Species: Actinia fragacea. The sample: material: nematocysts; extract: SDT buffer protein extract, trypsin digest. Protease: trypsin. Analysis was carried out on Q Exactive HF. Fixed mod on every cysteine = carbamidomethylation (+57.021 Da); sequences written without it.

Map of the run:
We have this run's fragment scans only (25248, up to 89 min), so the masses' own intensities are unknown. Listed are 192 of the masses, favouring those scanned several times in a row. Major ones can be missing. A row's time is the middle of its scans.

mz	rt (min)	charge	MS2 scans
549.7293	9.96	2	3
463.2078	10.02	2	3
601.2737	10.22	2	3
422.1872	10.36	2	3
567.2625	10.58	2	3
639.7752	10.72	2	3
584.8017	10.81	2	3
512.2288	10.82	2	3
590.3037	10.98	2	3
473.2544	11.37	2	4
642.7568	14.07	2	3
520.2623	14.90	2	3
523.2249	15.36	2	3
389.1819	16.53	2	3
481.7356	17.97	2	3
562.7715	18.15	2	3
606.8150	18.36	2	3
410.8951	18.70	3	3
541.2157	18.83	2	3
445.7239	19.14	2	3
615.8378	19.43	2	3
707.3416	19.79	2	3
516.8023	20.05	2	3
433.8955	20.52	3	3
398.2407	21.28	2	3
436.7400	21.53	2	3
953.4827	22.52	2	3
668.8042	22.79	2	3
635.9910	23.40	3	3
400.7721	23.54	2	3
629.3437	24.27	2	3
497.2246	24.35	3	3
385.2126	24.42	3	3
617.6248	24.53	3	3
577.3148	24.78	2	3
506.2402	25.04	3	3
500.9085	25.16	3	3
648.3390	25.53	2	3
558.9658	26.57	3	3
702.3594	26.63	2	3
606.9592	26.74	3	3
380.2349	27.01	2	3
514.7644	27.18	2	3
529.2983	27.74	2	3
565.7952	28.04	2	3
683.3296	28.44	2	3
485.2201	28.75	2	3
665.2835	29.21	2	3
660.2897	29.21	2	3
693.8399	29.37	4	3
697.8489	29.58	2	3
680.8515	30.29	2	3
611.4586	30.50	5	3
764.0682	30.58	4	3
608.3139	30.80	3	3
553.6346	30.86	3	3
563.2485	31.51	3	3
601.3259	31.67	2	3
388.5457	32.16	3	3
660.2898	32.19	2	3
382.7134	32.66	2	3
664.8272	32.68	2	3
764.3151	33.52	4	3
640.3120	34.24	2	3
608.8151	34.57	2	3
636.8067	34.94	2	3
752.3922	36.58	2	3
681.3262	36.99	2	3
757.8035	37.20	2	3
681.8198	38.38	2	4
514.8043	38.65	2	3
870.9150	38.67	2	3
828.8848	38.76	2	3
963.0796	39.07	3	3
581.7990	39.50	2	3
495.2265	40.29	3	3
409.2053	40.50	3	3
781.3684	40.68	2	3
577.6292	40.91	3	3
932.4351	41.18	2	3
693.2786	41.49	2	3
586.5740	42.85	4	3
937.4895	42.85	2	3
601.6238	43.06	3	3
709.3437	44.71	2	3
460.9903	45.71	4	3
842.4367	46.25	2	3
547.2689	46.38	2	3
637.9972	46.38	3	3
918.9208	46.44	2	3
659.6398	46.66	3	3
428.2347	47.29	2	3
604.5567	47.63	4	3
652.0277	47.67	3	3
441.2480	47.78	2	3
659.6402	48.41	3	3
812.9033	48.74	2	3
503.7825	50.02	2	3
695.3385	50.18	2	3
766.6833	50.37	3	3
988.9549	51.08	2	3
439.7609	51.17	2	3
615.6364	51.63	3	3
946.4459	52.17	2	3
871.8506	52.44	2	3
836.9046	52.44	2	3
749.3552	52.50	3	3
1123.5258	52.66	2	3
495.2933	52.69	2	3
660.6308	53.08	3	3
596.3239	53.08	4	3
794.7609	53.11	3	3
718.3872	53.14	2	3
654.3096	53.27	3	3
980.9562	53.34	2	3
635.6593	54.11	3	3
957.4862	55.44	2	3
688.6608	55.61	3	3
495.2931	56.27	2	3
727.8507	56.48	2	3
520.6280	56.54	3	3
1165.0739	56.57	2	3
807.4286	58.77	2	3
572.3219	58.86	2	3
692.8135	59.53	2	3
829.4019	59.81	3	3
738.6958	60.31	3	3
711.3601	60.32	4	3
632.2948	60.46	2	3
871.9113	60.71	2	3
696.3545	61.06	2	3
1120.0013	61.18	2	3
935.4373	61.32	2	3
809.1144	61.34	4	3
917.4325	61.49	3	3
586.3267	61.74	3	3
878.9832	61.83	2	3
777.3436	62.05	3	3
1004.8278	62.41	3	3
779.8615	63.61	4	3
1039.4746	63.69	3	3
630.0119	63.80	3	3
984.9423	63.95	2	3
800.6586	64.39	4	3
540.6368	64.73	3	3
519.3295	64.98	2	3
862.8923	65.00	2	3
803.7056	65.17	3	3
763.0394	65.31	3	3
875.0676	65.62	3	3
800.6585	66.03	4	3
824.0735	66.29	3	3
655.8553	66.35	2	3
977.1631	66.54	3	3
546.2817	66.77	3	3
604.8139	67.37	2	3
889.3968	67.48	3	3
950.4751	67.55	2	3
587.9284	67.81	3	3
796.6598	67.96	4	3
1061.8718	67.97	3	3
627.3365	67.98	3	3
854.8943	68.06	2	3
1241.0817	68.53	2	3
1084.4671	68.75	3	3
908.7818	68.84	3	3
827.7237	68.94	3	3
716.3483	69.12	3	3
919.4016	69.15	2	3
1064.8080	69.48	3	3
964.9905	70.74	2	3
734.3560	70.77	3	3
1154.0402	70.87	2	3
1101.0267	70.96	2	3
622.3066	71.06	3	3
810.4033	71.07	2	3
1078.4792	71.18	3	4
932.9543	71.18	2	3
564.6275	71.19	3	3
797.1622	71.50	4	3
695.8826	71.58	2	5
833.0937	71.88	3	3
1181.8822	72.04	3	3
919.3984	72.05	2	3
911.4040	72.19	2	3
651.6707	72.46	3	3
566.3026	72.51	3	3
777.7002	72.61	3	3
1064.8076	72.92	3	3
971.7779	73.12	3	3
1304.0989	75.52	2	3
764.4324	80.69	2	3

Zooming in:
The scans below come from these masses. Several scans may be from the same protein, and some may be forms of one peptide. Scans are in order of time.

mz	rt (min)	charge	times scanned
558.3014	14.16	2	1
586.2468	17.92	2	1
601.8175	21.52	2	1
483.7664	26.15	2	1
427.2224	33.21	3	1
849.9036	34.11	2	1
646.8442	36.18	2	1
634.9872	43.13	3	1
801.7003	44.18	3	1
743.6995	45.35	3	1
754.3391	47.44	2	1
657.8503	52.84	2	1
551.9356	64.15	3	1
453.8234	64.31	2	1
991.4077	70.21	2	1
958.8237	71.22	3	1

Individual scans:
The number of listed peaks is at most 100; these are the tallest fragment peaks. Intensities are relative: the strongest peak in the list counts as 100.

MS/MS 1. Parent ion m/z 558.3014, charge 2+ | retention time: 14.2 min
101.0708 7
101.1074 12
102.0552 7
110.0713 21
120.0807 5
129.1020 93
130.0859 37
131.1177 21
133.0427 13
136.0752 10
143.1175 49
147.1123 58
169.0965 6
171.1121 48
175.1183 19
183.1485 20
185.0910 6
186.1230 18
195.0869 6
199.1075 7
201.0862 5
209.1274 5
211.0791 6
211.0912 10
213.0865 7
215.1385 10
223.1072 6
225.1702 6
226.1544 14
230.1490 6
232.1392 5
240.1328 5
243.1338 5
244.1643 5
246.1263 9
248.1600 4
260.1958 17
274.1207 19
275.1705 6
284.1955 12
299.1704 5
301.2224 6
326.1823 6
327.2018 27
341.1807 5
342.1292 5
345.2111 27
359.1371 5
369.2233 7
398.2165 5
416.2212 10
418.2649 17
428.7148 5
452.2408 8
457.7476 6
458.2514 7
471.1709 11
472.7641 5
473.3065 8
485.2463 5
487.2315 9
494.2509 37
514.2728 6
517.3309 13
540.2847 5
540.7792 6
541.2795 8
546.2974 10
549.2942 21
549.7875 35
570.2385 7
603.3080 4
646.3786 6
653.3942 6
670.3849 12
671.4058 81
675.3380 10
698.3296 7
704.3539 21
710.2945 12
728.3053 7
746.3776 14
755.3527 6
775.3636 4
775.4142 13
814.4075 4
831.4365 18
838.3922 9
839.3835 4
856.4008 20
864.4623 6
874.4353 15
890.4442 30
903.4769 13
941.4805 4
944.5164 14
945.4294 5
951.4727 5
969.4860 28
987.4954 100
Matched peaks: 101.1074 a(1) | 102.0552 imm. E | 129.1020 y(1)-H2O | 130.0859 y(1)-NH3 | 147.1123 y(1) | 209.1274 b(2)-NH3 | 226.1544 b(2) | 260.1958 y(2) | 341.1807 b(3) | 342.1292 internal PDE | 418.2649 y(4) | 471.1709 internal PDEE | 485.2463 b(9) 2+ | 494.2509 y(9) 2+ | 517.3309 y(5) | 549.2942 precursor-H2O 2+ | 549.7875 precursor-NH3 2+ | 570.2385 internal PDEEV | 646.3786 y(6) | 698.3296 b(6) | 755.3527 b(7) | 775.4142 y(7) | 838.3922 b(8)-H2O | 856.4008 b(8) | 890.4442 y(8) | 951.4727 b(9)-H2O | 969.4860 b(9) | 987.4954 y(9)
Match: KPDEEVGTLK (prob. 0.99)
Source protein: Eukaryotic translation initiation factor 3 subunit L (LOC116289551, A0A6P8H9Y3, Actinia tenebrosa)
Apparently also in the isolation window: AVLCPTKPTK [z=2] - 171.1121 b(2) | 248.1600 y(2) | 284.1955 b(3) | 345.2111 y(3) | 473.3065 y(4) | 541.2795 b(5) | 671.4058 y(6) | 831.4365 y(7) | 944.5164 y(8)

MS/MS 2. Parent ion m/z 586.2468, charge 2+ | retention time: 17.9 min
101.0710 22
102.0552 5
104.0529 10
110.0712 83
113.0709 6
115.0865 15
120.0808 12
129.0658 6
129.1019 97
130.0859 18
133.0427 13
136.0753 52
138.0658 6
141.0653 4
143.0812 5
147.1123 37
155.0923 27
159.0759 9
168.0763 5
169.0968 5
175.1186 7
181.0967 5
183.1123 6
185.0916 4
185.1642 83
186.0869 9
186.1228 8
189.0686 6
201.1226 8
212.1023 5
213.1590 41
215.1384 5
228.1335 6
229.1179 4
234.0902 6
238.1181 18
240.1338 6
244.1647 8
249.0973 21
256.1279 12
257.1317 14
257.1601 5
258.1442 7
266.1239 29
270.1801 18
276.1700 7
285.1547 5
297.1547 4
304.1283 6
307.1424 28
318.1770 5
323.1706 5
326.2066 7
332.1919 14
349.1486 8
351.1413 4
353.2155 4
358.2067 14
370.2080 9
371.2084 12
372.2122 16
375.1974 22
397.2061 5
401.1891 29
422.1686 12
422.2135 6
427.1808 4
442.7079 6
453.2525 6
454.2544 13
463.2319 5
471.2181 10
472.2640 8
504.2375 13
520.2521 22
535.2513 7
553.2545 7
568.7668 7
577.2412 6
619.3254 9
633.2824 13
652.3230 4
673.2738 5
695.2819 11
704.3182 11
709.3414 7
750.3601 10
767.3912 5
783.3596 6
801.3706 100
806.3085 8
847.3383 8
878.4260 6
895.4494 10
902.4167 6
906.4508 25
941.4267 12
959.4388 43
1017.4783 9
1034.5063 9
Matched peaks: 101.0710 a(1) | 129.1019 y(1)-H2O | 130.0859 y(1)-NH3 | 133.0427 imm. C(cam) | 136.0753 imm. Y | 147.1123 y(1) | 168.0763 b(2)-H2O | 186.0869 b(2) | 307.1424 y(2) | 349.1486 b(3) | 422.1686 y(3) | 535.2513 y(4) | 577.2412 precursor-H2O 2+ | 695.2819 y(5) | 806.3085 y(6)-NH3 | 847.3383 b(7)-H2O
Match: QGYQCIDCK (prob. 0.99)
Source protein: Muscle M-line assembly protein unc-89-like (LOC116305184, A0A6P8IYK7, Actinia tenebrosa)
Apparently also in the isolation window: VLGTPAEEGGGGK [z=2] - 213.1590 b(2) | 270.1801 b(3) | 318.1770 y(4) | 375.1974 y(5) | 504.2375 y(6) | 633.2824 y(7) | 704.3182 y(8) | 801.3706 y(9) | 902.4167 y(10) | 959.4388 y(11)

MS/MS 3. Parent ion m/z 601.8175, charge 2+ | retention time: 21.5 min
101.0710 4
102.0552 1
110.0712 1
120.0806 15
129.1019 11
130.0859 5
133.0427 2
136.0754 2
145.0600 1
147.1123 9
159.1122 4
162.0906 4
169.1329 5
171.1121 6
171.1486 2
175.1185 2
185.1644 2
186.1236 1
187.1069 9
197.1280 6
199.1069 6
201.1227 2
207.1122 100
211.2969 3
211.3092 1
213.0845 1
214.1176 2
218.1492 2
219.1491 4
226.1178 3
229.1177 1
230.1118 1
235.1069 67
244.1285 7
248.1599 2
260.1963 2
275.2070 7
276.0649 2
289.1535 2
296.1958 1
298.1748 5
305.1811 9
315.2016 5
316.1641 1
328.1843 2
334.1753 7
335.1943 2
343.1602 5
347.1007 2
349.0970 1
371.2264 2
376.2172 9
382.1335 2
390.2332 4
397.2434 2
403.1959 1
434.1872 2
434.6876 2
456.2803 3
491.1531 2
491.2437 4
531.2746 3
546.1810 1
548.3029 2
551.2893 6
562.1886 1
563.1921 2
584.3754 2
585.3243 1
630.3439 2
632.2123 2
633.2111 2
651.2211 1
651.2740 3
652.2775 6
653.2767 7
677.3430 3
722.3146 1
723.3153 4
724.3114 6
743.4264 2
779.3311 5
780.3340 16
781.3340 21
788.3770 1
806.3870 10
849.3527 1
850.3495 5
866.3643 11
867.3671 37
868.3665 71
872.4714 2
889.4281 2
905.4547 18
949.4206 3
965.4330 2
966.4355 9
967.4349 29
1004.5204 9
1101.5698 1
Matched peaks: 102.0552 imm. E | 129.1019 y(1)-H2O | 130.0859 y(1)-NH3 | 147.1123 y(1) | 171.1121 a(2) | 199.1069 b(2) | 298.1748 b(3) | 335.1943 y(3) | 397.2434 b(4) | 531.2746 y(5)-NH3 | 548.3029 y(5) | 551.2893 y(10) 2+ | 677.3430 y(6) | 788.3770 y(7)-H2O | 806.3870 y(7) | 905.4547 y(8) | 1004.5204 y(9) | 1101.5698 y(10)
Match: TPVVEENVTSK (prob. 0.90)
Source protein: Muscle M-line assembly protein unc-89-like (LOC116305184, A0A6P8IYK7, Actinia tenebrosa)
Apparently also in the isolation window: SFVSGACDASAK [z=2] - 218.1492 y(2) | 235.1069 b(2) | 305.1811 y(3) | 334.1753 b(3) | 376.2172 y(4) | 491.2437 y(5) | 651.2740 y(6) | 722.3146 y(7) | 779.3311 y(8) | 866.3643 y(9) | 965.4330 y(10)

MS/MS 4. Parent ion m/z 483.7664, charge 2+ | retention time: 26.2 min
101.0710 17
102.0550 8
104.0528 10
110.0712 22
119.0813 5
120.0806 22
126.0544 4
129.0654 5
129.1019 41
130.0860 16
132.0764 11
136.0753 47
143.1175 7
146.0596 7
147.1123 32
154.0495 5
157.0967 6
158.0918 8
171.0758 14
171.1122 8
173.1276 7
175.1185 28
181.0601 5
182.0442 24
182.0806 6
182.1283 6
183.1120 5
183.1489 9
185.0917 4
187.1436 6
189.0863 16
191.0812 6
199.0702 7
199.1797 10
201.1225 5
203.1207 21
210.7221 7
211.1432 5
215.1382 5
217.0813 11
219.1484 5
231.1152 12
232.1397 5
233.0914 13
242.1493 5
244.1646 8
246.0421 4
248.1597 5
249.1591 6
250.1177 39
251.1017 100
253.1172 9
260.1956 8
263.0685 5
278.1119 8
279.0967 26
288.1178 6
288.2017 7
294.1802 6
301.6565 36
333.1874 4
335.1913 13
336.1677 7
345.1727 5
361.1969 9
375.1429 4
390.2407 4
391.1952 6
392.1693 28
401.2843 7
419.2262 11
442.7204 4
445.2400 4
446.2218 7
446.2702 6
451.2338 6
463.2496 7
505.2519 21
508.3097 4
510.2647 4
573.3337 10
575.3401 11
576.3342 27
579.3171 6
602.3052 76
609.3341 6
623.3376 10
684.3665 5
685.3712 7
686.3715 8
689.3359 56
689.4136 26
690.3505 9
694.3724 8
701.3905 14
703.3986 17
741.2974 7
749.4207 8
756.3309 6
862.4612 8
Matched peaks: 101.0710 imm. Q | 129.1019 y(1)-H2O | 130.0860 y(1)-NH3 | 136.0753 imm. Y | 147.1123 y(1) | 248.1597 y(2) | 250.1177 a(2) | 278.1119 b(2) | 335.1913 y(3) | 391.1952 b(3) | 445.2400 y(4)-H2O | 446.2218 y(4)-NH3 | 463.2496 y(4) | 576.3342 y(5) | 689.4136 y(6)
Match: NYLLQSTK (prob. 0.99)
Source protein: Vacuolar protein sorting-associated protein 35 (LOC116306444, A0A6P8IYX6, Actinia tenebrosa)

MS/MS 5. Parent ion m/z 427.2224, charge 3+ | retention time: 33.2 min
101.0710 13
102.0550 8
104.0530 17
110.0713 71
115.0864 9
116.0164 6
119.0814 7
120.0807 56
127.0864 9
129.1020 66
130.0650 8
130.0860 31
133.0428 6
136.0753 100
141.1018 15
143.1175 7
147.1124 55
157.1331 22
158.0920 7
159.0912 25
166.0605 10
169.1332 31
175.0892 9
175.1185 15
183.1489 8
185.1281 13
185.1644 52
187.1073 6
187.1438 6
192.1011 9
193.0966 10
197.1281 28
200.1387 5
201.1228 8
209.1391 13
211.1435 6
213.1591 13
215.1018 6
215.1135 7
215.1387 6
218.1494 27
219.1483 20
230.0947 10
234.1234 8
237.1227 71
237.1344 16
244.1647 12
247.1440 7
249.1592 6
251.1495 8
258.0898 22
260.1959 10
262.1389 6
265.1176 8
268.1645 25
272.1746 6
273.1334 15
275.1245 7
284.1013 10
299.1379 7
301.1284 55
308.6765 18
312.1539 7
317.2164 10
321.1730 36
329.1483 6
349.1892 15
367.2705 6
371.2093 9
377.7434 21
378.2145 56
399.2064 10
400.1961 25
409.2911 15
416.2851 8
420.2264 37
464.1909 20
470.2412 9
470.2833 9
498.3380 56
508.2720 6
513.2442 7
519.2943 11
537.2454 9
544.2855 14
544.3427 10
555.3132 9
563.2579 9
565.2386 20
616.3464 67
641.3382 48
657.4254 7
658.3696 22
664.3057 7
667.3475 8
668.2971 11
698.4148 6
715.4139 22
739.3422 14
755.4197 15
Matched peaks: 104.0530 imm. M | 110.0713 imm. H | 129.1020 y(1)-H2O | 130.0860 y(1)-NH3 | 136.0753 imm. Y | 147.1124 y(1) | 200.1387 y(2)-H2O | 201.1228 y(2)-NH3 | 218.1494 y(2) | 237.1227 a(2) | 265.1176 b(2) | 268.1645 internal PVA | 308.6765 y(6) 2+ | 349.1892 y(3) | 399.2064 internal PVAM | 400.1961 internal YHV | 420.2264 y(4) | 464.1909 internal YYH | 470.2412 internal PVAMA | 508.2720 y(9) 2+ | 519.2943 y(5) | 537.2454 a(4) | 563.2579 internal YYHV | 565.2386 b(4) | 616.3464 y(6) | 664.3057 b(5) | 715.4139 y(7)
Match: TYYHVPVAMAK (prob. 0.99)
Source protein: Muscle M-line assembly protein unc-89-like (LOC116305184, A0A6P8IYK7, Actinia tenebrosa)

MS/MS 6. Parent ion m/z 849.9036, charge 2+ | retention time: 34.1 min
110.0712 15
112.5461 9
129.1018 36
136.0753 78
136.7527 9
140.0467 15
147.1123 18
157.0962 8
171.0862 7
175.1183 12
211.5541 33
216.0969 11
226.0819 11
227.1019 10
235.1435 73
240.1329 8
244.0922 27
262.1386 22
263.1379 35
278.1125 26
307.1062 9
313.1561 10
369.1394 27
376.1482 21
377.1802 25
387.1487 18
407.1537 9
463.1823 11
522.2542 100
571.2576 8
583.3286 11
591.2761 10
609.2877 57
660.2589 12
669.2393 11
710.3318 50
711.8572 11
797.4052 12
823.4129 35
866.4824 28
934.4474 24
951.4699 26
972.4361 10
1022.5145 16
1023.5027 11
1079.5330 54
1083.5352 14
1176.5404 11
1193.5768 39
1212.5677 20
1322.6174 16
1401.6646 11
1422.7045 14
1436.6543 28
Matched peaks: 129.1018 y(1)-H2O | 136.0753 imm. Y | 147.1123 y(1) | 216.0969 internal NE-CO | 226.0819 internal NE-H2O | 235.1435 a(2) | 244.0922 internal NE | 262.1386 y(2) | 263.1379 b(2) | 278.1125 internal YN | 376.1482 internal PYD | 377.1802 b(3) | 407.1537 internal YNE | 463.1823 internal SPYD | 522.2542 y(4) | 591.2761 y(5)-H2O | 609.2877 y(5) | 660.2589 b(6)-NH3 | 710.3318 y(6) | 823.4129 y(7) | 934.4474 y(8)-NH3 | 951.4699 y(8) | 972.4361 b(9)-NH3 | 1022.5145 y(9) | 1079.5330 y(10) | 1176.5404 y(11)-NH3 | 1193.5768 y(11) | 1322.6174 y(12) | 1436.6543 y(13)
Match: VYNENGAQLTSPYDK (prob. 0.99)
Source protein: Glucose 1,6-bisphosphate synthase-like (LOC116307410, A0A6P8J1Q0, Actinia tenebrosa)

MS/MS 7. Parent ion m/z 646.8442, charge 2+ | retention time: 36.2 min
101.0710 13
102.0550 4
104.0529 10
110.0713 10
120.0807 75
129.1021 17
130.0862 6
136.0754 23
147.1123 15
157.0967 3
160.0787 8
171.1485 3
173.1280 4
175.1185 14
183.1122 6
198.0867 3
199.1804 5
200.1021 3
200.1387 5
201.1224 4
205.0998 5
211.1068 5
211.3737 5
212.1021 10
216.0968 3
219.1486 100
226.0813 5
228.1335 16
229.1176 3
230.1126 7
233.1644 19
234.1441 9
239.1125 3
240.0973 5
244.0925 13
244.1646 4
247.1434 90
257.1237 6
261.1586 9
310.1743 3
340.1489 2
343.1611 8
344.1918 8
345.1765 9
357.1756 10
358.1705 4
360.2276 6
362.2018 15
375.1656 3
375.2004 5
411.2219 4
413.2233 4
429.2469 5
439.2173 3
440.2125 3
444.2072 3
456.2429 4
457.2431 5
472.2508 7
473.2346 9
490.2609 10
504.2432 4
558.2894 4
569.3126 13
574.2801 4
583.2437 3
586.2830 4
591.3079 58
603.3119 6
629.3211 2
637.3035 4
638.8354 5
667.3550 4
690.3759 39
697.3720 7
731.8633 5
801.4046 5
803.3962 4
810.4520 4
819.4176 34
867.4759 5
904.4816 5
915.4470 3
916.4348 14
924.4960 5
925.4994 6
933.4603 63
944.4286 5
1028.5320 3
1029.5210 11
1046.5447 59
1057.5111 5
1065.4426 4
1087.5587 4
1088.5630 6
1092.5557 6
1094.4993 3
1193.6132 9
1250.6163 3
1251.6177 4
Matched peaks: no assignments
Match: not identified

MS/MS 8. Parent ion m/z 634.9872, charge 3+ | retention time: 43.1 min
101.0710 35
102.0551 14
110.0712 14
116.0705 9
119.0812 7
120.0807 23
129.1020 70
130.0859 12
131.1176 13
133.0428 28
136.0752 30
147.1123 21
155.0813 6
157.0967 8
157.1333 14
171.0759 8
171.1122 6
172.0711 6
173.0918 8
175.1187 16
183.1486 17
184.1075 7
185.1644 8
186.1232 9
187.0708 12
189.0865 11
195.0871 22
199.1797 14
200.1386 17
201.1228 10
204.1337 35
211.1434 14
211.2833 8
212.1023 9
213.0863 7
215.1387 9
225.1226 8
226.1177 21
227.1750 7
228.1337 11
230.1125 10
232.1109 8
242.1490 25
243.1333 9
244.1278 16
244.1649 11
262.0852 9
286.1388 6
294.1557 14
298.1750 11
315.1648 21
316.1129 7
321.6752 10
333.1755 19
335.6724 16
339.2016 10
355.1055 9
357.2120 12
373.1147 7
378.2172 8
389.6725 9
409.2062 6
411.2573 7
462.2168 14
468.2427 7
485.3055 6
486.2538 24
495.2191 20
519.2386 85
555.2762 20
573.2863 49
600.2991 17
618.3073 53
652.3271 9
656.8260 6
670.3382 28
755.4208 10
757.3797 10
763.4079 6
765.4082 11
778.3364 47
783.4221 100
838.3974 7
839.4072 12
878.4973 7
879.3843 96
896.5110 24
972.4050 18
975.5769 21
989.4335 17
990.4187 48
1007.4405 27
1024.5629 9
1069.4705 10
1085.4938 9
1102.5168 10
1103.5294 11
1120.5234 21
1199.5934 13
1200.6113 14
Matched peaks: 101.0710 imm. Q | 102.0551 imm. E | 129.1020 y(1)-H2O | 130.0859 y(1)-NH3 | 133.0428 imm. C(cam) | 147.1123 y(1) | 157.0967 internal VG | 183.1486 internal PI-CO | 186.1232 y(2)-H2O | 187.0708 internal GE | 199.1797 internal IL-CO | 204.1337 y(2) | 211.1434 internal PI | 212.1023 internal QT-H2O | 215.1387 internal LE-CO | 225.1226 internal LE-H2O | 226.1177 b(2)-H2O | 227.1750 internal IL | 230.1125 internal QT | 242.1490 internal LQ | 243.1333 internal LE | 244.1278 b(2) | 262.0852 internal TC | 286.1388 internal VGE | 298.1750 internal SPI | 315.1648 y(3)-H2O | 316.1129 internal GEE | 333.1755 y(3) | 335.6724 b(6) 2+ | 339.2016 b(3)-H2O | 357.2120 b(3) | 389.6725 y(7) 2+ | 411.2573 internal SPIL | 462.2168 y(4) | 468.2427 b(4)-H2O | 486.2538 b(4) | 495.2191 y(9)-H2O 2+ | 519.2386 y(5) | 555.2762 b(5)-H2O | 573.2863 b(5) | 600.2991 y(6)-H2O | 618.3073 y(6) | 652.3271 b(6)-H2O | 656.8260 y(12)-H2O 2+ | 670.3382 b(6) | 765.4082 b(7)-H2O | 778.3364 y(7) | 783.4221 b(7) | 878.4973 b(8)-H2O | 879.3843 y(8) | 896.5110 b(8) | 989.4335 y(9)-H2O | 990.4187 y(9)-NH3 | 1007.4405 y(9) | 1024.5629 b(9) | 1102.5168 y(10)-H2O | 1103.5294 y(10)-H2O iso1 | 1120.5234 y(10)
Match: DKLESPILQTCVGEEGK (prob. 0.99)
Source protein: Muscle M-line assembly protein unc-89-like (LOC116305184, A0A6P8IYK7, Actinia tenebrosa)

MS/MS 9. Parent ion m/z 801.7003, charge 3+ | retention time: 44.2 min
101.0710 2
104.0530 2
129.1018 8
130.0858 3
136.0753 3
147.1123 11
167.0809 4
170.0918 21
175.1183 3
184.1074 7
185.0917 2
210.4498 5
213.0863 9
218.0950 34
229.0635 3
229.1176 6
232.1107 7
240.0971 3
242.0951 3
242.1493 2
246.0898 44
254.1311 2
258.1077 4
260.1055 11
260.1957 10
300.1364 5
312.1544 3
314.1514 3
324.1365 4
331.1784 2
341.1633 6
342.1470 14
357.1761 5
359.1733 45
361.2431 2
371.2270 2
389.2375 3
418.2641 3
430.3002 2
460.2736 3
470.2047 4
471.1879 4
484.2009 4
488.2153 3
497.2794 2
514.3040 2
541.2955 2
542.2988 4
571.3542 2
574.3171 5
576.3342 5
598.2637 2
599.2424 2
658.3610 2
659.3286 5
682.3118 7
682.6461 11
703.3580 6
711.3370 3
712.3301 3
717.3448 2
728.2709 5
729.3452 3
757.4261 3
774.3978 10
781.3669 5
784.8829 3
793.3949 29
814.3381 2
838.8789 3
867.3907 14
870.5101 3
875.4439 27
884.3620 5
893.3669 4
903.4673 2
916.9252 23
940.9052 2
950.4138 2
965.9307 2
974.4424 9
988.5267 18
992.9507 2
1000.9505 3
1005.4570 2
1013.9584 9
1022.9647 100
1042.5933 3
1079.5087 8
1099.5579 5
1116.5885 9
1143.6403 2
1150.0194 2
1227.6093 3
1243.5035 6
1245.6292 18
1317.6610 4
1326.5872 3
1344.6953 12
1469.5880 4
Matched peaks: 104.0530 imm. M | 129.1018 y(1)-H2O | 130.0858 y(1)-NH3 | 147.1123 y(1) | 185.0917 internal PD-CO | 213.0863 internal PD | 218.0950 a(2) | 229.0635 b(2)-NH3 | 246.0898 b(2) | 260.1957 y(2) | 312.1544 internal PDV | 331.1784 a(3) | 341.1633 b(3)-H2O | 342.1470 b(3)-NH3 | 359.1733 b(3) | 361.2431 y(3) | 418.2641 y(4) | 484.2009 internal PDVGD | 576.3342 y(6) | 659.3286 y(12) 2+ | 682.3118 y(19) 3+ | 682.6461 y(19) 3+ iso1 | 781.3669 y(14) 2+ | 838.8789 y(15) 2+ | 867.3907 y(16) 2+ | 903.4673 y(9) | 916.9252 y(17) 2+ | 965.9307 y(18)-NH3 2+ | 974.4424 y(18) 2+ | 1013.9584 y(19)-H2O 2+ | 1022.9647 y(19) 2+ | 1079.5087 y(20) 2+ | 1317.6610 y(12)
Match: NMLPDVGDEDERETPEGTGTIK (prob. 0.90)
Source protein: Vacuolar protein sorting-associated protein 35 (LOC116306444, A0A6P8IYX6, Actinia tenebrosa)

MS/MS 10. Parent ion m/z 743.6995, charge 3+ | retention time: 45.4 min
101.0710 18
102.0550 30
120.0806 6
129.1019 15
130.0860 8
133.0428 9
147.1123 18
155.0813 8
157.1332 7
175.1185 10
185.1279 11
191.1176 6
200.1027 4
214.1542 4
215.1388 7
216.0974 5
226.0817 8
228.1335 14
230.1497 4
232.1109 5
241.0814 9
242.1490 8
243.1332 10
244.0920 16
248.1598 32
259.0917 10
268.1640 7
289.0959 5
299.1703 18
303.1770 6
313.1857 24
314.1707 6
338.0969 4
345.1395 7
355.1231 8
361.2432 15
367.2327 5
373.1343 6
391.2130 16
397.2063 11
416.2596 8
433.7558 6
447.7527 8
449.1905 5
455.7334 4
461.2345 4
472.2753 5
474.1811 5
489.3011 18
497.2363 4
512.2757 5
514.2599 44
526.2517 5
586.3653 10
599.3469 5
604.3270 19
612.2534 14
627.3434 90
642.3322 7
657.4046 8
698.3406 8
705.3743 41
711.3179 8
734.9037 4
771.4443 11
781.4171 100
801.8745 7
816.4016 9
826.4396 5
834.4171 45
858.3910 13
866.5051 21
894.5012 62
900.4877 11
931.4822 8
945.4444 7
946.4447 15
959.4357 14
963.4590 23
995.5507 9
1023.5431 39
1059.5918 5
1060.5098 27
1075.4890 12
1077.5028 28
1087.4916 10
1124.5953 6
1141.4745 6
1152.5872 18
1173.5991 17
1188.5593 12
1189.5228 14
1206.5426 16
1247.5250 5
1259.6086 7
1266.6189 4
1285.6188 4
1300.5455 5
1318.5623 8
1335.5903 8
Matched peaks: 101.0710 imm. Q | 102.0550 imm. E | 129.1019 y(1)-H2O | 130.0860 y(1)-NH3 | 147.1123 y(1) | 155.0813 internal PG | 191.1176 b(3)-H2O 2+ | 214.1542 internal QI-CO | 215.1388 internal IT | 216.0974 internal EN-CO | 226.0817 internal EN-H2O | 230.1497 y(2)-H2O | 241.0814 internal EE-H2O | 242.1490 internal QI | 243.1332 internal LE | 244.0920 internal EN | 248.1598 y(2) | 259.0917 internal EE | 268.1640 internal LPG | 345.1395 internal TDQ | 355.1231 internal EEN-H2O | 361.2432 y(3) | 373.1343 internal EEN | 391.2130 b(7) 2+ | 397.2063 internal PGLE | 447.7527 b(8) 2+ | 472.2753 y(4)-NH3 | 474.1811 internal NEET | 489.3011 y(4) | 497.2363 b(4)-NH3 | 512.2757 b(9) 2+ | 514.2599 b(4) | 526.2517 internal PGLEE | 599.3469 a(5) | 604.3270 y(5) | 627.3434 b(5) | 698.3406 b(12) 2+ | 705.3743 y(6) | 781.4171 b(7) | 801.8745 y(14) 2+ | 816.4016 y(7)-H2O | 834.4171 y(7) | 866.5051 a(8) | 894.5012 b(8) | 945.4444 y(8)-H2O | 963.4590 y(8) | 995.5507 a(9) | 1023.5431 b(9) | 1077.5028 y(9) | 1124.5953 a(10) | 1152.5872 b(10) | 1189.5228 y(10)-NH3 | 1206.5426 y(10) | 1266.6189 b(11) | 1318.5623 y(11)-NH3 | 1335.5903 y(11)
Match: IREDLPGLEENEETDQITK (prob. 0.99)
Source protein: Vacuolar protein sorting-associated protein 35 (LOC116306444, A0A6P8IYX6, Actinia tenebrosa)
Apparently also in the isolation window: INALEDELQNEAK [z=2] - 228.1335 b(2) | 299.1703 b(3) | 461.2345 y(4) | 946.4447 y(8) | 1075.4890 y(9) | 1259.6086 y(11)

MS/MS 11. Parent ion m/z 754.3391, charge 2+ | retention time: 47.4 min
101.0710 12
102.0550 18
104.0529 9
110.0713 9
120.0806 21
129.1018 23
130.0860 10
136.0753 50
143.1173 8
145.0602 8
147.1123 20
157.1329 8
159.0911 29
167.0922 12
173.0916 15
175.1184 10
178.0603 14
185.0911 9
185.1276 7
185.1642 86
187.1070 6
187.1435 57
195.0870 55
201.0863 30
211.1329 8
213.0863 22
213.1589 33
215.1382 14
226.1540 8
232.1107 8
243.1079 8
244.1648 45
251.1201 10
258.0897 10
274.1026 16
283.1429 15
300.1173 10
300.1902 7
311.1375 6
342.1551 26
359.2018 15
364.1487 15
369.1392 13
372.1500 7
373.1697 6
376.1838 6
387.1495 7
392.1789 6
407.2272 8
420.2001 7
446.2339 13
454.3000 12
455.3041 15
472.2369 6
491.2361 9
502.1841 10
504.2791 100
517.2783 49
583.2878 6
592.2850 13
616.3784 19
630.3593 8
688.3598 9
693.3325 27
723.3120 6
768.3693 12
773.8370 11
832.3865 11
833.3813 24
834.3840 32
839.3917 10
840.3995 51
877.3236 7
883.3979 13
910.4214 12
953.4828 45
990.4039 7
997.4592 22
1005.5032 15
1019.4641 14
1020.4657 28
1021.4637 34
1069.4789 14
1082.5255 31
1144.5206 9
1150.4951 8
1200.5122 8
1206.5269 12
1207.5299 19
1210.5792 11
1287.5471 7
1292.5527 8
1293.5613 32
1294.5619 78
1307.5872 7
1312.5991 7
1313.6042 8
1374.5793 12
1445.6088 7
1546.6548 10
Matched peaks: 102.0550 imm. E | 120.0806 imm. F | 129.1018 y(1)-H2O | 130.0860 y(1)-NH3 | 136.0753 imm. Y | 147.1123 y(1) | 173.0916 a(2) | 201.0863 b(2) | 364.1487 b(3) | 407.2272 y(3) | 420.2001 y(7) 2+ | 504.2791 y(4) | 839.3917 y(7) | 910.4214 y(8) | 997.4592 y(9) | 1144.5206 y(10) | 1307.5872 y(11)
Match: AEYFSAGYDPPYK (prob. 0.90); or AEYFSAGYDPYPK (prob. 0.10)
Two adjacent residues could be the other way round.
Source protein: Heme-binding protein 1 (LOC116293997, A0A6P8HXH4, Actinia tenebrosa)
Apparently also in the isolation window: GHFCPYDIPCLK [z=2] - 195.0870 b(2) | 342.1551 b(3) | 502.1841 b(4) | 517.2783 y(4) | 630.3593 y(5) | 877.3236 b(7) | 990.4039 b(8) | 1005.5032 y(8) | 1312.5991 y(10)

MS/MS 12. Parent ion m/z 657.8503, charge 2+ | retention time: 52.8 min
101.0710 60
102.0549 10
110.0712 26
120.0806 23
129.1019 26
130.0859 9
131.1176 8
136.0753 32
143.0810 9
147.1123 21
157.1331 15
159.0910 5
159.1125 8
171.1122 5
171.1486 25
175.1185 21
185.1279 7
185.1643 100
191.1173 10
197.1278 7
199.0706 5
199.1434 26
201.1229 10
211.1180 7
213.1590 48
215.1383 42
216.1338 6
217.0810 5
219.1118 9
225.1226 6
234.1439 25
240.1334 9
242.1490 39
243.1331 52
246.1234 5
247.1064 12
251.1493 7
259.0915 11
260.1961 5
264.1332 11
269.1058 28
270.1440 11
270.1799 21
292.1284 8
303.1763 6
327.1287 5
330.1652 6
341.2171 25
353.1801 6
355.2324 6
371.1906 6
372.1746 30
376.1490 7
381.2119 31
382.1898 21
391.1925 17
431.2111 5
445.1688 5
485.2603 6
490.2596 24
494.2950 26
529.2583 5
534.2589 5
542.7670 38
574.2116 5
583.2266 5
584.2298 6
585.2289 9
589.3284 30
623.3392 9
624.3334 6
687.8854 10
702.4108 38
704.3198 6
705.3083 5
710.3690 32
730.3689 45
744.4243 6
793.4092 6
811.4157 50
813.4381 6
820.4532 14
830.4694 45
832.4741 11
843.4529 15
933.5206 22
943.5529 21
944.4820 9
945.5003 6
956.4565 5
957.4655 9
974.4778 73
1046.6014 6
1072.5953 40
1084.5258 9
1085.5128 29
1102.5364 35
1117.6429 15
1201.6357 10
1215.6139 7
Matched peaks: 101.0710 imm. Q | 102.0549 imm. E | 120.0806 imm. F | 129.1019 y(1)-H2O | 130.0859 y(1)-NH3 | 136.0753 imm. Y | 147.1123 y(1) | 185.1643 a(2) | 213.1590 b(2) | 216.1338 y(2)-H2O | 234.1439 y(2) | 330.1652 internal SEL | 341.2171 b(3) | 381.2119 y(3) | 431.2111 internal TSEL | 494.2950 y(4) | 542.7670 y(9)-H2O 2+ | 623.3392 y(5) | 710.3690 y(6) | 793.4092 y(7)-H2O | 811.4157 y(7) | 974.4778 y(8) | 1084.5258 y(9)-H2O | 1085.5128 y(9)-NH3 | 1102.5364 y(9) | 1215.6139 y(10)
Match: VLQYTSELFSK (prob. 0.99)
Source protein: Vacuolar protein sorting-associated protein 35 (LOC116306444, A0A6P8IYX6, Actinia tenebrosa)

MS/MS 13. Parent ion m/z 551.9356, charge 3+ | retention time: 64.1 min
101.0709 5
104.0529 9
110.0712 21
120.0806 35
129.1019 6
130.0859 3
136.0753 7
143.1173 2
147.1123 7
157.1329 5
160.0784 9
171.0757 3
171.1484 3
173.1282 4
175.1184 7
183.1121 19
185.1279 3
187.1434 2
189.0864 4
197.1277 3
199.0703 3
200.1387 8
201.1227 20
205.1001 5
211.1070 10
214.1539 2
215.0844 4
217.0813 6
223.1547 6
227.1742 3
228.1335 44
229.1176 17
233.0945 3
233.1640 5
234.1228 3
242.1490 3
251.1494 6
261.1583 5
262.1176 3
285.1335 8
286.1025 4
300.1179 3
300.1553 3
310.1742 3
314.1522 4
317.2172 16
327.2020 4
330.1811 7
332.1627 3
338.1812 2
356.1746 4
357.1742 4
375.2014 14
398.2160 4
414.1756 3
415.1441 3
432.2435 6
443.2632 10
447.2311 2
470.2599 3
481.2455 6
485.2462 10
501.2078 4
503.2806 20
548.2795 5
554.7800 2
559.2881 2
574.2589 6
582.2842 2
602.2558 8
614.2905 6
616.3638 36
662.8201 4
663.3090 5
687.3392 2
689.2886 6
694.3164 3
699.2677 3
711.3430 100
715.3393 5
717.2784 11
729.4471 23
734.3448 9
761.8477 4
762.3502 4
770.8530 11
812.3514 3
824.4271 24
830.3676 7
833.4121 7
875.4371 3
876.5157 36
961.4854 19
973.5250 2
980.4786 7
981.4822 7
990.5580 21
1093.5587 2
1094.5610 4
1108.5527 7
Matched peaks: 110.0712 imm. H | 120.0806 imm. F | 136.0753 imm. Y | 175.1184 y(1) | 201.1227 a(2) | 211.1070 b(2)-H2O | 229.1176 b(2) | 338.1812 y(2) | 356.1746 y(5) 2+ | 398.2160 internal FHI | 414.1756 internal EFH | 481.2455 y(7) 2+ | 485.2462 y(3) | 501.2078 internal SEFH | 554.7800 y(8) 2+ | 614.2905 y(4) | 662.8201 y(10) 2+ | 694.3164 y(5)-NH3 | 711.3430 y(5) | 761.8477 y(12)-H2O 2+ | 762.3502 y(12)-H2O 2+ iso1 | 770.8530 y(12) 2+ | 812.3514 b(7)-H2O | 824.4271 y(6) | 830.3676 b(7) | 961.4854 y(7) | 1108.5527 y(8)
Match: IDTSEFHIPEFYR (prob. 0.99)
Source protein: Heme-binding protein 1 (LOC116293997, A0A6P8HXH4, Actinia tenebrosa)
Apparently also in the isolation window: MTVVQIFVADTHYK [z=3] - 147.1123 y(1) | 233.0945 b(2) | 310.1742 y(2) | 332.1627 b(3) | 447.2311 y(3) | 548.2795 y(4) | 559.2881 b(5) | 663.3090 y(5) | 734.3448 y(6) | 833.4121 y(7) | 980.4786 y(8) | 1093.5587 y(9)

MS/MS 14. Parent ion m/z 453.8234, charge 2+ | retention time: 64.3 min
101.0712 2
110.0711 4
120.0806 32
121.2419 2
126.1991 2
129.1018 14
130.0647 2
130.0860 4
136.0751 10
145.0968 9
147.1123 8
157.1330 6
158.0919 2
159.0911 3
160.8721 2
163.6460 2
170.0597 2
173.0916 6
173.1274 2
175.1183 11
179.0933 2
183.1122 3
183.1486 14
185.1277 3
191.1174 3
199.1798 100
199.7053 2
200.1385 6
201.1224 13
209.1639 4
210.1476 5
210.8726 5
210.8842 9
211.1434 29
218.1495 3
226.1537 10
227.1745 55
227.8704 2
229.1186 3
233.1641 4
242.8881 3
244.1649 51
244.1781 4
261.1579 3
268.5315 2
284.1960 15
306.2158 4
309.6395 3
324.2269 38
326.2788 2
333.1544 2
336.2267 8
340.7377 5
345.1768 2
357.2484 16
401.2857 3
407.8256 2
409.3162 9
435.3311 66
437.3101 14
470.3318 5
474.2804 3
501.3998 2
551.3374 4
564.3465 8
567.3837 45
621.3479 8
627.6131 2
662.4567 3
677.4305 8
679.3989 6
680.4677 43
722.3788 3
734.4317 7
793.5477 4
Matched peaks: 129.1018 y(1)-H2O | 130.0860 y(1)-NH3 | 147.1123 y(1) | 183.1486 internal LP-CO | 199.1798 a(2) | 209.1639 b(2)-H2O | 211.1434 internal LP | 226.1537 y(2)-H2O | 227.1745 b(2) | 244.1649 y(2) | 284.1960 y(5) 2+ | 324.2269 internal ILP | 340.7377 y(6) 2+ | 357.2484 y(3) | 409.3162 a(4) | 437.3101 b(4) | 470.3318 y(4) | 567.3837 y(5) | 680.4677 y(6) | 793.5477 y(7)
Match: LILPILPK (prob. 0.99)
Source protein: Muscle M-line assembly protein unc-89-like (LOC116305184, A0A6P8IYK7, Actinia tenebrosa)

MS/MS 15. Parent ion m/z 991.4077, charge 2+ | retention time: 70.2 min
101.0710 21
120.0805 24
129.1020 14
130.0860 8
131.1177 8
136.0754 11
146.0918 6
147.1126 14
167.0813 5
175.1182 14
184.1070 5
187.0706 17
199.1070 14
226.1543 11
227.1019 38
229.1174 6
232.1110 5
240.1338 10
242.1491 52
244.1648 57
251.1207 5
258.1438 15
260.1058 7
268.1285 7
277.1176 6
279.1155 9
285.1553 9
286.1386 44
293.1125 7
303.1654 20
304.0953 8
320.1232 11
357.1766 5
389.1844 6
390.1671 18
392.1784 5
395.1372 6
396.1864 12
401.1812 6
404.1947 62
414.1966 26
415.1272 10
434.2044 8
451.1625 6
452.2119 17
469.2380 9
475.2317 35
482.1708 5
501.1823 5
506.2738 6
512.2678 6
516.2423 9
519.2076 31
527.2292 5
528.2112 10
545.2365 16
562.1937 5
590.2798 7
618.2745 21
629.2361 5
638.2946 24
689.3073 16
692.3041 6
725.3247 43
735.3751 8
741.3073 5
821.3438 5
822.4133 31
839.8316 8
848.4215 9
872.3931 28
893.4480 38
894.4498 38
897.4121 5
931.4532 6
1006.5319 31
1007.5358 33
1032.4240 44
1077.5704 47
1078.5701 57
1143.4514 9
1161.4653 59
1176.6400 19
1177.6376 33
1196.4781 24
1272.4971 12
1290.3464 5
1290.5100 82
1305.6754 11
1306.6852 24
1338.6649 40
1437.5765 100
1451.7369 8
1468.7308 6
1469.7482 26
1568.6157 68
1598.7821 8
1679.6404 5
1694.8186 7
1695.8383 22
Matched peaks: 101.0710 imm. Q | 120.0805 imm. F | 129.1020 y(1)-H2O | 130.0860 y(1)-NH3 | 136.0754 imm. Y | 147.1126 y(1) | 226.1543 y(2)-H2O | 229.1174 internal DL | 232.1110 internal QM-CO | 242.1491 internal LQ | 244.1648 y(2) | 251.1207 internal MF-CO | 258.1438 a(3) | 260.1058 internal QM | 268.1285 b(3)-H2O | 277.1176 internal FE | 279.1155 internal MF | 286.1386 b(3) | 357.1766 internal DLQ | 395.1372 internal CFS | 396.1864 b(4)-H2O | 404.1947 y(3) | 414.1966 b(4) | 475.2317 y(4) | 482.1708 internal SYAC | 527.2292 b(5)-H2O | 528.2112 b(5)-NH3 | 545.2365 b(5) | 638.2946 y(5) | 692.3041 b(6) | 725.3247 y(6) | 821.3438 b(7) | 839.8316 y(13)-H2O 2+ | 872.3931 y(7) | 1032.4240 y(8) | 1143.4514 y(9)-H2O | 1161.4653 y(9) | 1272.4971 y(10)-H2O | 1290.5100 y(10) | 1437.5765 y(11) | 1568.6157 y(12) | 1679.6404 y(13)-NH3
Match: GDLQMFEECFSYACPK (prob. 0.99)
Source protein: Eukaryotic translation initiation factor 3 subunit L (LOC116289551, A0A6P8H9Y3, Actinia tenebrosa)

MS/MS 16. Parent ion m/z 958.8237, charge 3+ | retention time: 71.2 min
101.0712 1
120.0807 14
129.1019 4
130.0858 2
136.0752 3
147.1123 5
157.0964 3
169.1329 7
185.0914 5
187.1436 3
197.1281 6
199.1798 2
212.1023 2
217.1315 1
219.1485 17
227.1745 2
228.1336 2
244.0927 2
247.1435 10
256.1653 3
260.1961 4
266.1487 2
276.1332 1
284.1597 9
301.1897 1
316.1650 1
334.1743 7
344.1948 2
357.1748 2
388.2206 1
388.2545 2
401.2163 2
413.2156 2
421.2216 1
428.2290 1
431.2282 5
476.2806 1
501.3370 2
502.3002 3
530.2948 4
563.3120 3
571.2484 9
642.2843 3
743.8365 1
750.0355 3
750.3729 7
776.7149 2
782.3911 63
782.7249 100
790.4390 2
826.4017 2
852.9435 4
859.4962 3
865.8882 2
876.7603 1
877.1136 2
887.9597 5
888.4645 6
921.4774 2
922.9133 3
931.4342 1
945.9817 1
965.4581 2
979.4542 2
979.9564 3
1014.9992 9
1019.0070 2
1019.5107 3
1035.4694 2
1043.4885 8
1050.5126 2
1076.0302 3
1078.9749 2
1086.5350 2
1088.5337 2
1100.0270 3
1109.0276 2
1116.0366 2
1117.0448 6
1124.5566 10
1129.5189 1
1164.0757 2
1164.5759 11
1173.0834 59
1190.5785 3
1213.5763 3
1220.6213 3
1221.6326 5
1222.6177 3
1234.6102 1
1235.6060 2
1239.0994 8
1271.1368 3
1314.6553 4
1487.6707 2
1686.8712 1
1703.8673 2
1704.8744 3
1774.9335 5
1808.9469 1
Matched peaks: 101.0712 imm. Q | 120.0807 imm. F | 129.1019 y(1)-H2O | 130.0858 y(1)-NH3 | 136.0752 imm. Y | 147.1123 y(1) | 219.1485 a(2) | 247.1435 b(2) | 260.1961 y(2) | 266.1487 internal VSP-H2O | 284.1597 internal VSP | 316.1650 b(3)-H2O | 334.1743 b(3) | 388.2545 y(3) | 413.2156 b(4)-H2O | 431.2282 b(4) | 501.3370 y(4) | 502.3002 a(5) | 530.2948 b(5) | 571.2484 internal PPNFD | 642.2843 internal PPNFDA | 859.4962 y(7) | 887.9597 y(15) 2+ | 888.4645 y(15) 2+ iso1 | 1019.0070 y(17) 2+ | 1019.5107 y(17) 2+ iso1 | 1076.0302 y(18) 2+ | 1116.0366 y(19)-NH3 2+ | 1124.5566 y(19) 2+ | 1164.0757 y(20)-H2O 2+ | 1164.5759 y(20)-NH3 2+ | 1173.0834 y(20) 2+ | 1222.6177 y(21) 2+ | 1271.1368 y(22) 2+ | 1314.6553 y(23) 2+ | 1703.8673 y(14) | 1704.8744 y(14) iso1 | 1774.9335 y(15)
Match: FVSPVPPNFDAPANYNREPFNLQLK (prob. 0.99)
Source protein: Eukaryotic translation initiation factor 3 subunit L (LOC116289551, A0A6P8H9Y3, Actinia tenebrosa)

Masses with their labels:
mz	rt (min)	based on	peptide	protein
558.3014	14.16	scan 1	KPDEEVGTLK	Eukaryotic translation initiation factor 3 subunit L (A0A6P8H9Y3)
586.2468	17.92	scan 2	QGYQCIDCK	Muscle M-line assembly protein unc-89-like (A0A6P8IYK7)
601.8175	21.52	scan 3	TPVVEENVTSK	Muscle M-line assembly protein unc-89-like (A0A6P8IYK7)
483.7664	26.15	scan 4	NYLLQSTK	Vacuolar protein sorting-associated protein 35 (A0A6P8IYX6)
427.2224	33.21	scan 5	TYYHVPVAMAK	Muscle M-line assembly protein unc-89-like (A0A6P8IYK7)
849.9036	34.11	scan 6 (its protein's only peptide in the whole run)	VYNENGAQLTSPYDK	Glucose 1,6-bisphosphate synthase-like (A0A6P8J1Q0) (rests on one peptide)
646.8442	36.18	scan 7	unassigned	-
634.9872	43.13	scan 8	DKLESPILQTCVGEEGK	Muscle M-line assembly protein unc-89-like (A0A6P8IYK7)
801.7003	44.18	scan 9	NMLPDVGDEDERETPEGTGTIK	Vacuolar protein sorting-associated protein 35 (A0A6P8IYX6)
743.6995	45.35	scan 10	IREDLPGLEENEETDQITK	Vacuolar protein sorting-associated protein 35 (A0A6P8IYX6)
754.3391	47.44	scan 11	AEYFSAGYDPPYK	Heme-binding protein 1 (A0A6P8HXH4)
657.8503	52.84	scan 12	VLQYTSELFSK	Vacuolar protein sorting-associated protein 35 (A0A6P8IYX6)
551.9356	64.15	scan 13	IDTSEFHIPEFYR	Heme-binding protein 1 (A0A6P8HXH4)
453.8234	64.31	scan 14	LILPILPK	Muscle M-line assembly protein unc-89-like (A0A6P8IYK7)
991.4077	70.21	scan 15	GDLQMFEECFSYACPK	Eukaryotic translation initiation factor 3 subunit L (A0A6P8H9Y3)
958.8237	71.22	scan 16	FVSPVPPNFDAPANYNREPFNLQLK	Eukaryotic translation initiation factor 3 subunit L (A0A6P8H9Y3)

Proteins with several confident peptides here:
- Scans 1, 15 and 16: 3 peptides of Eukaryotic translation initiation factor 3 subunit L (LOC116289551, A0A6P8H9Y3, Actinia tenebrosa). These scans cover residues 169-178 and 366-406 of its 521 residues.
- Scans 2, 3, 5, 8 and 14: 5 peptides of Muscle M-line assembly protein unc-89-like (LOC116305184, A0A6P8IYK7, Actinia tenebrosa). These scans cover residues 275-291, 403-410, 450-460, 862-872 and 916-924 of its 958 residues.
- Scans 4, 9, 10 and 12: 4 peptides of Vacuolar protein sorting-associated protein 35 (LOC116306444, A0A6P8IYX6, Actinia tenebrosa). These scans cover residues 151-180, 374-384 and 752-770 of its 798 residues.
- Scans 11 and 13: 2 peptides of Heme-binding protein 1 (LOC116293997, A0A6P8HXH4, Actinia tenebrosa). These scans cover residues 13-25 and 174-186 of its 223 residues.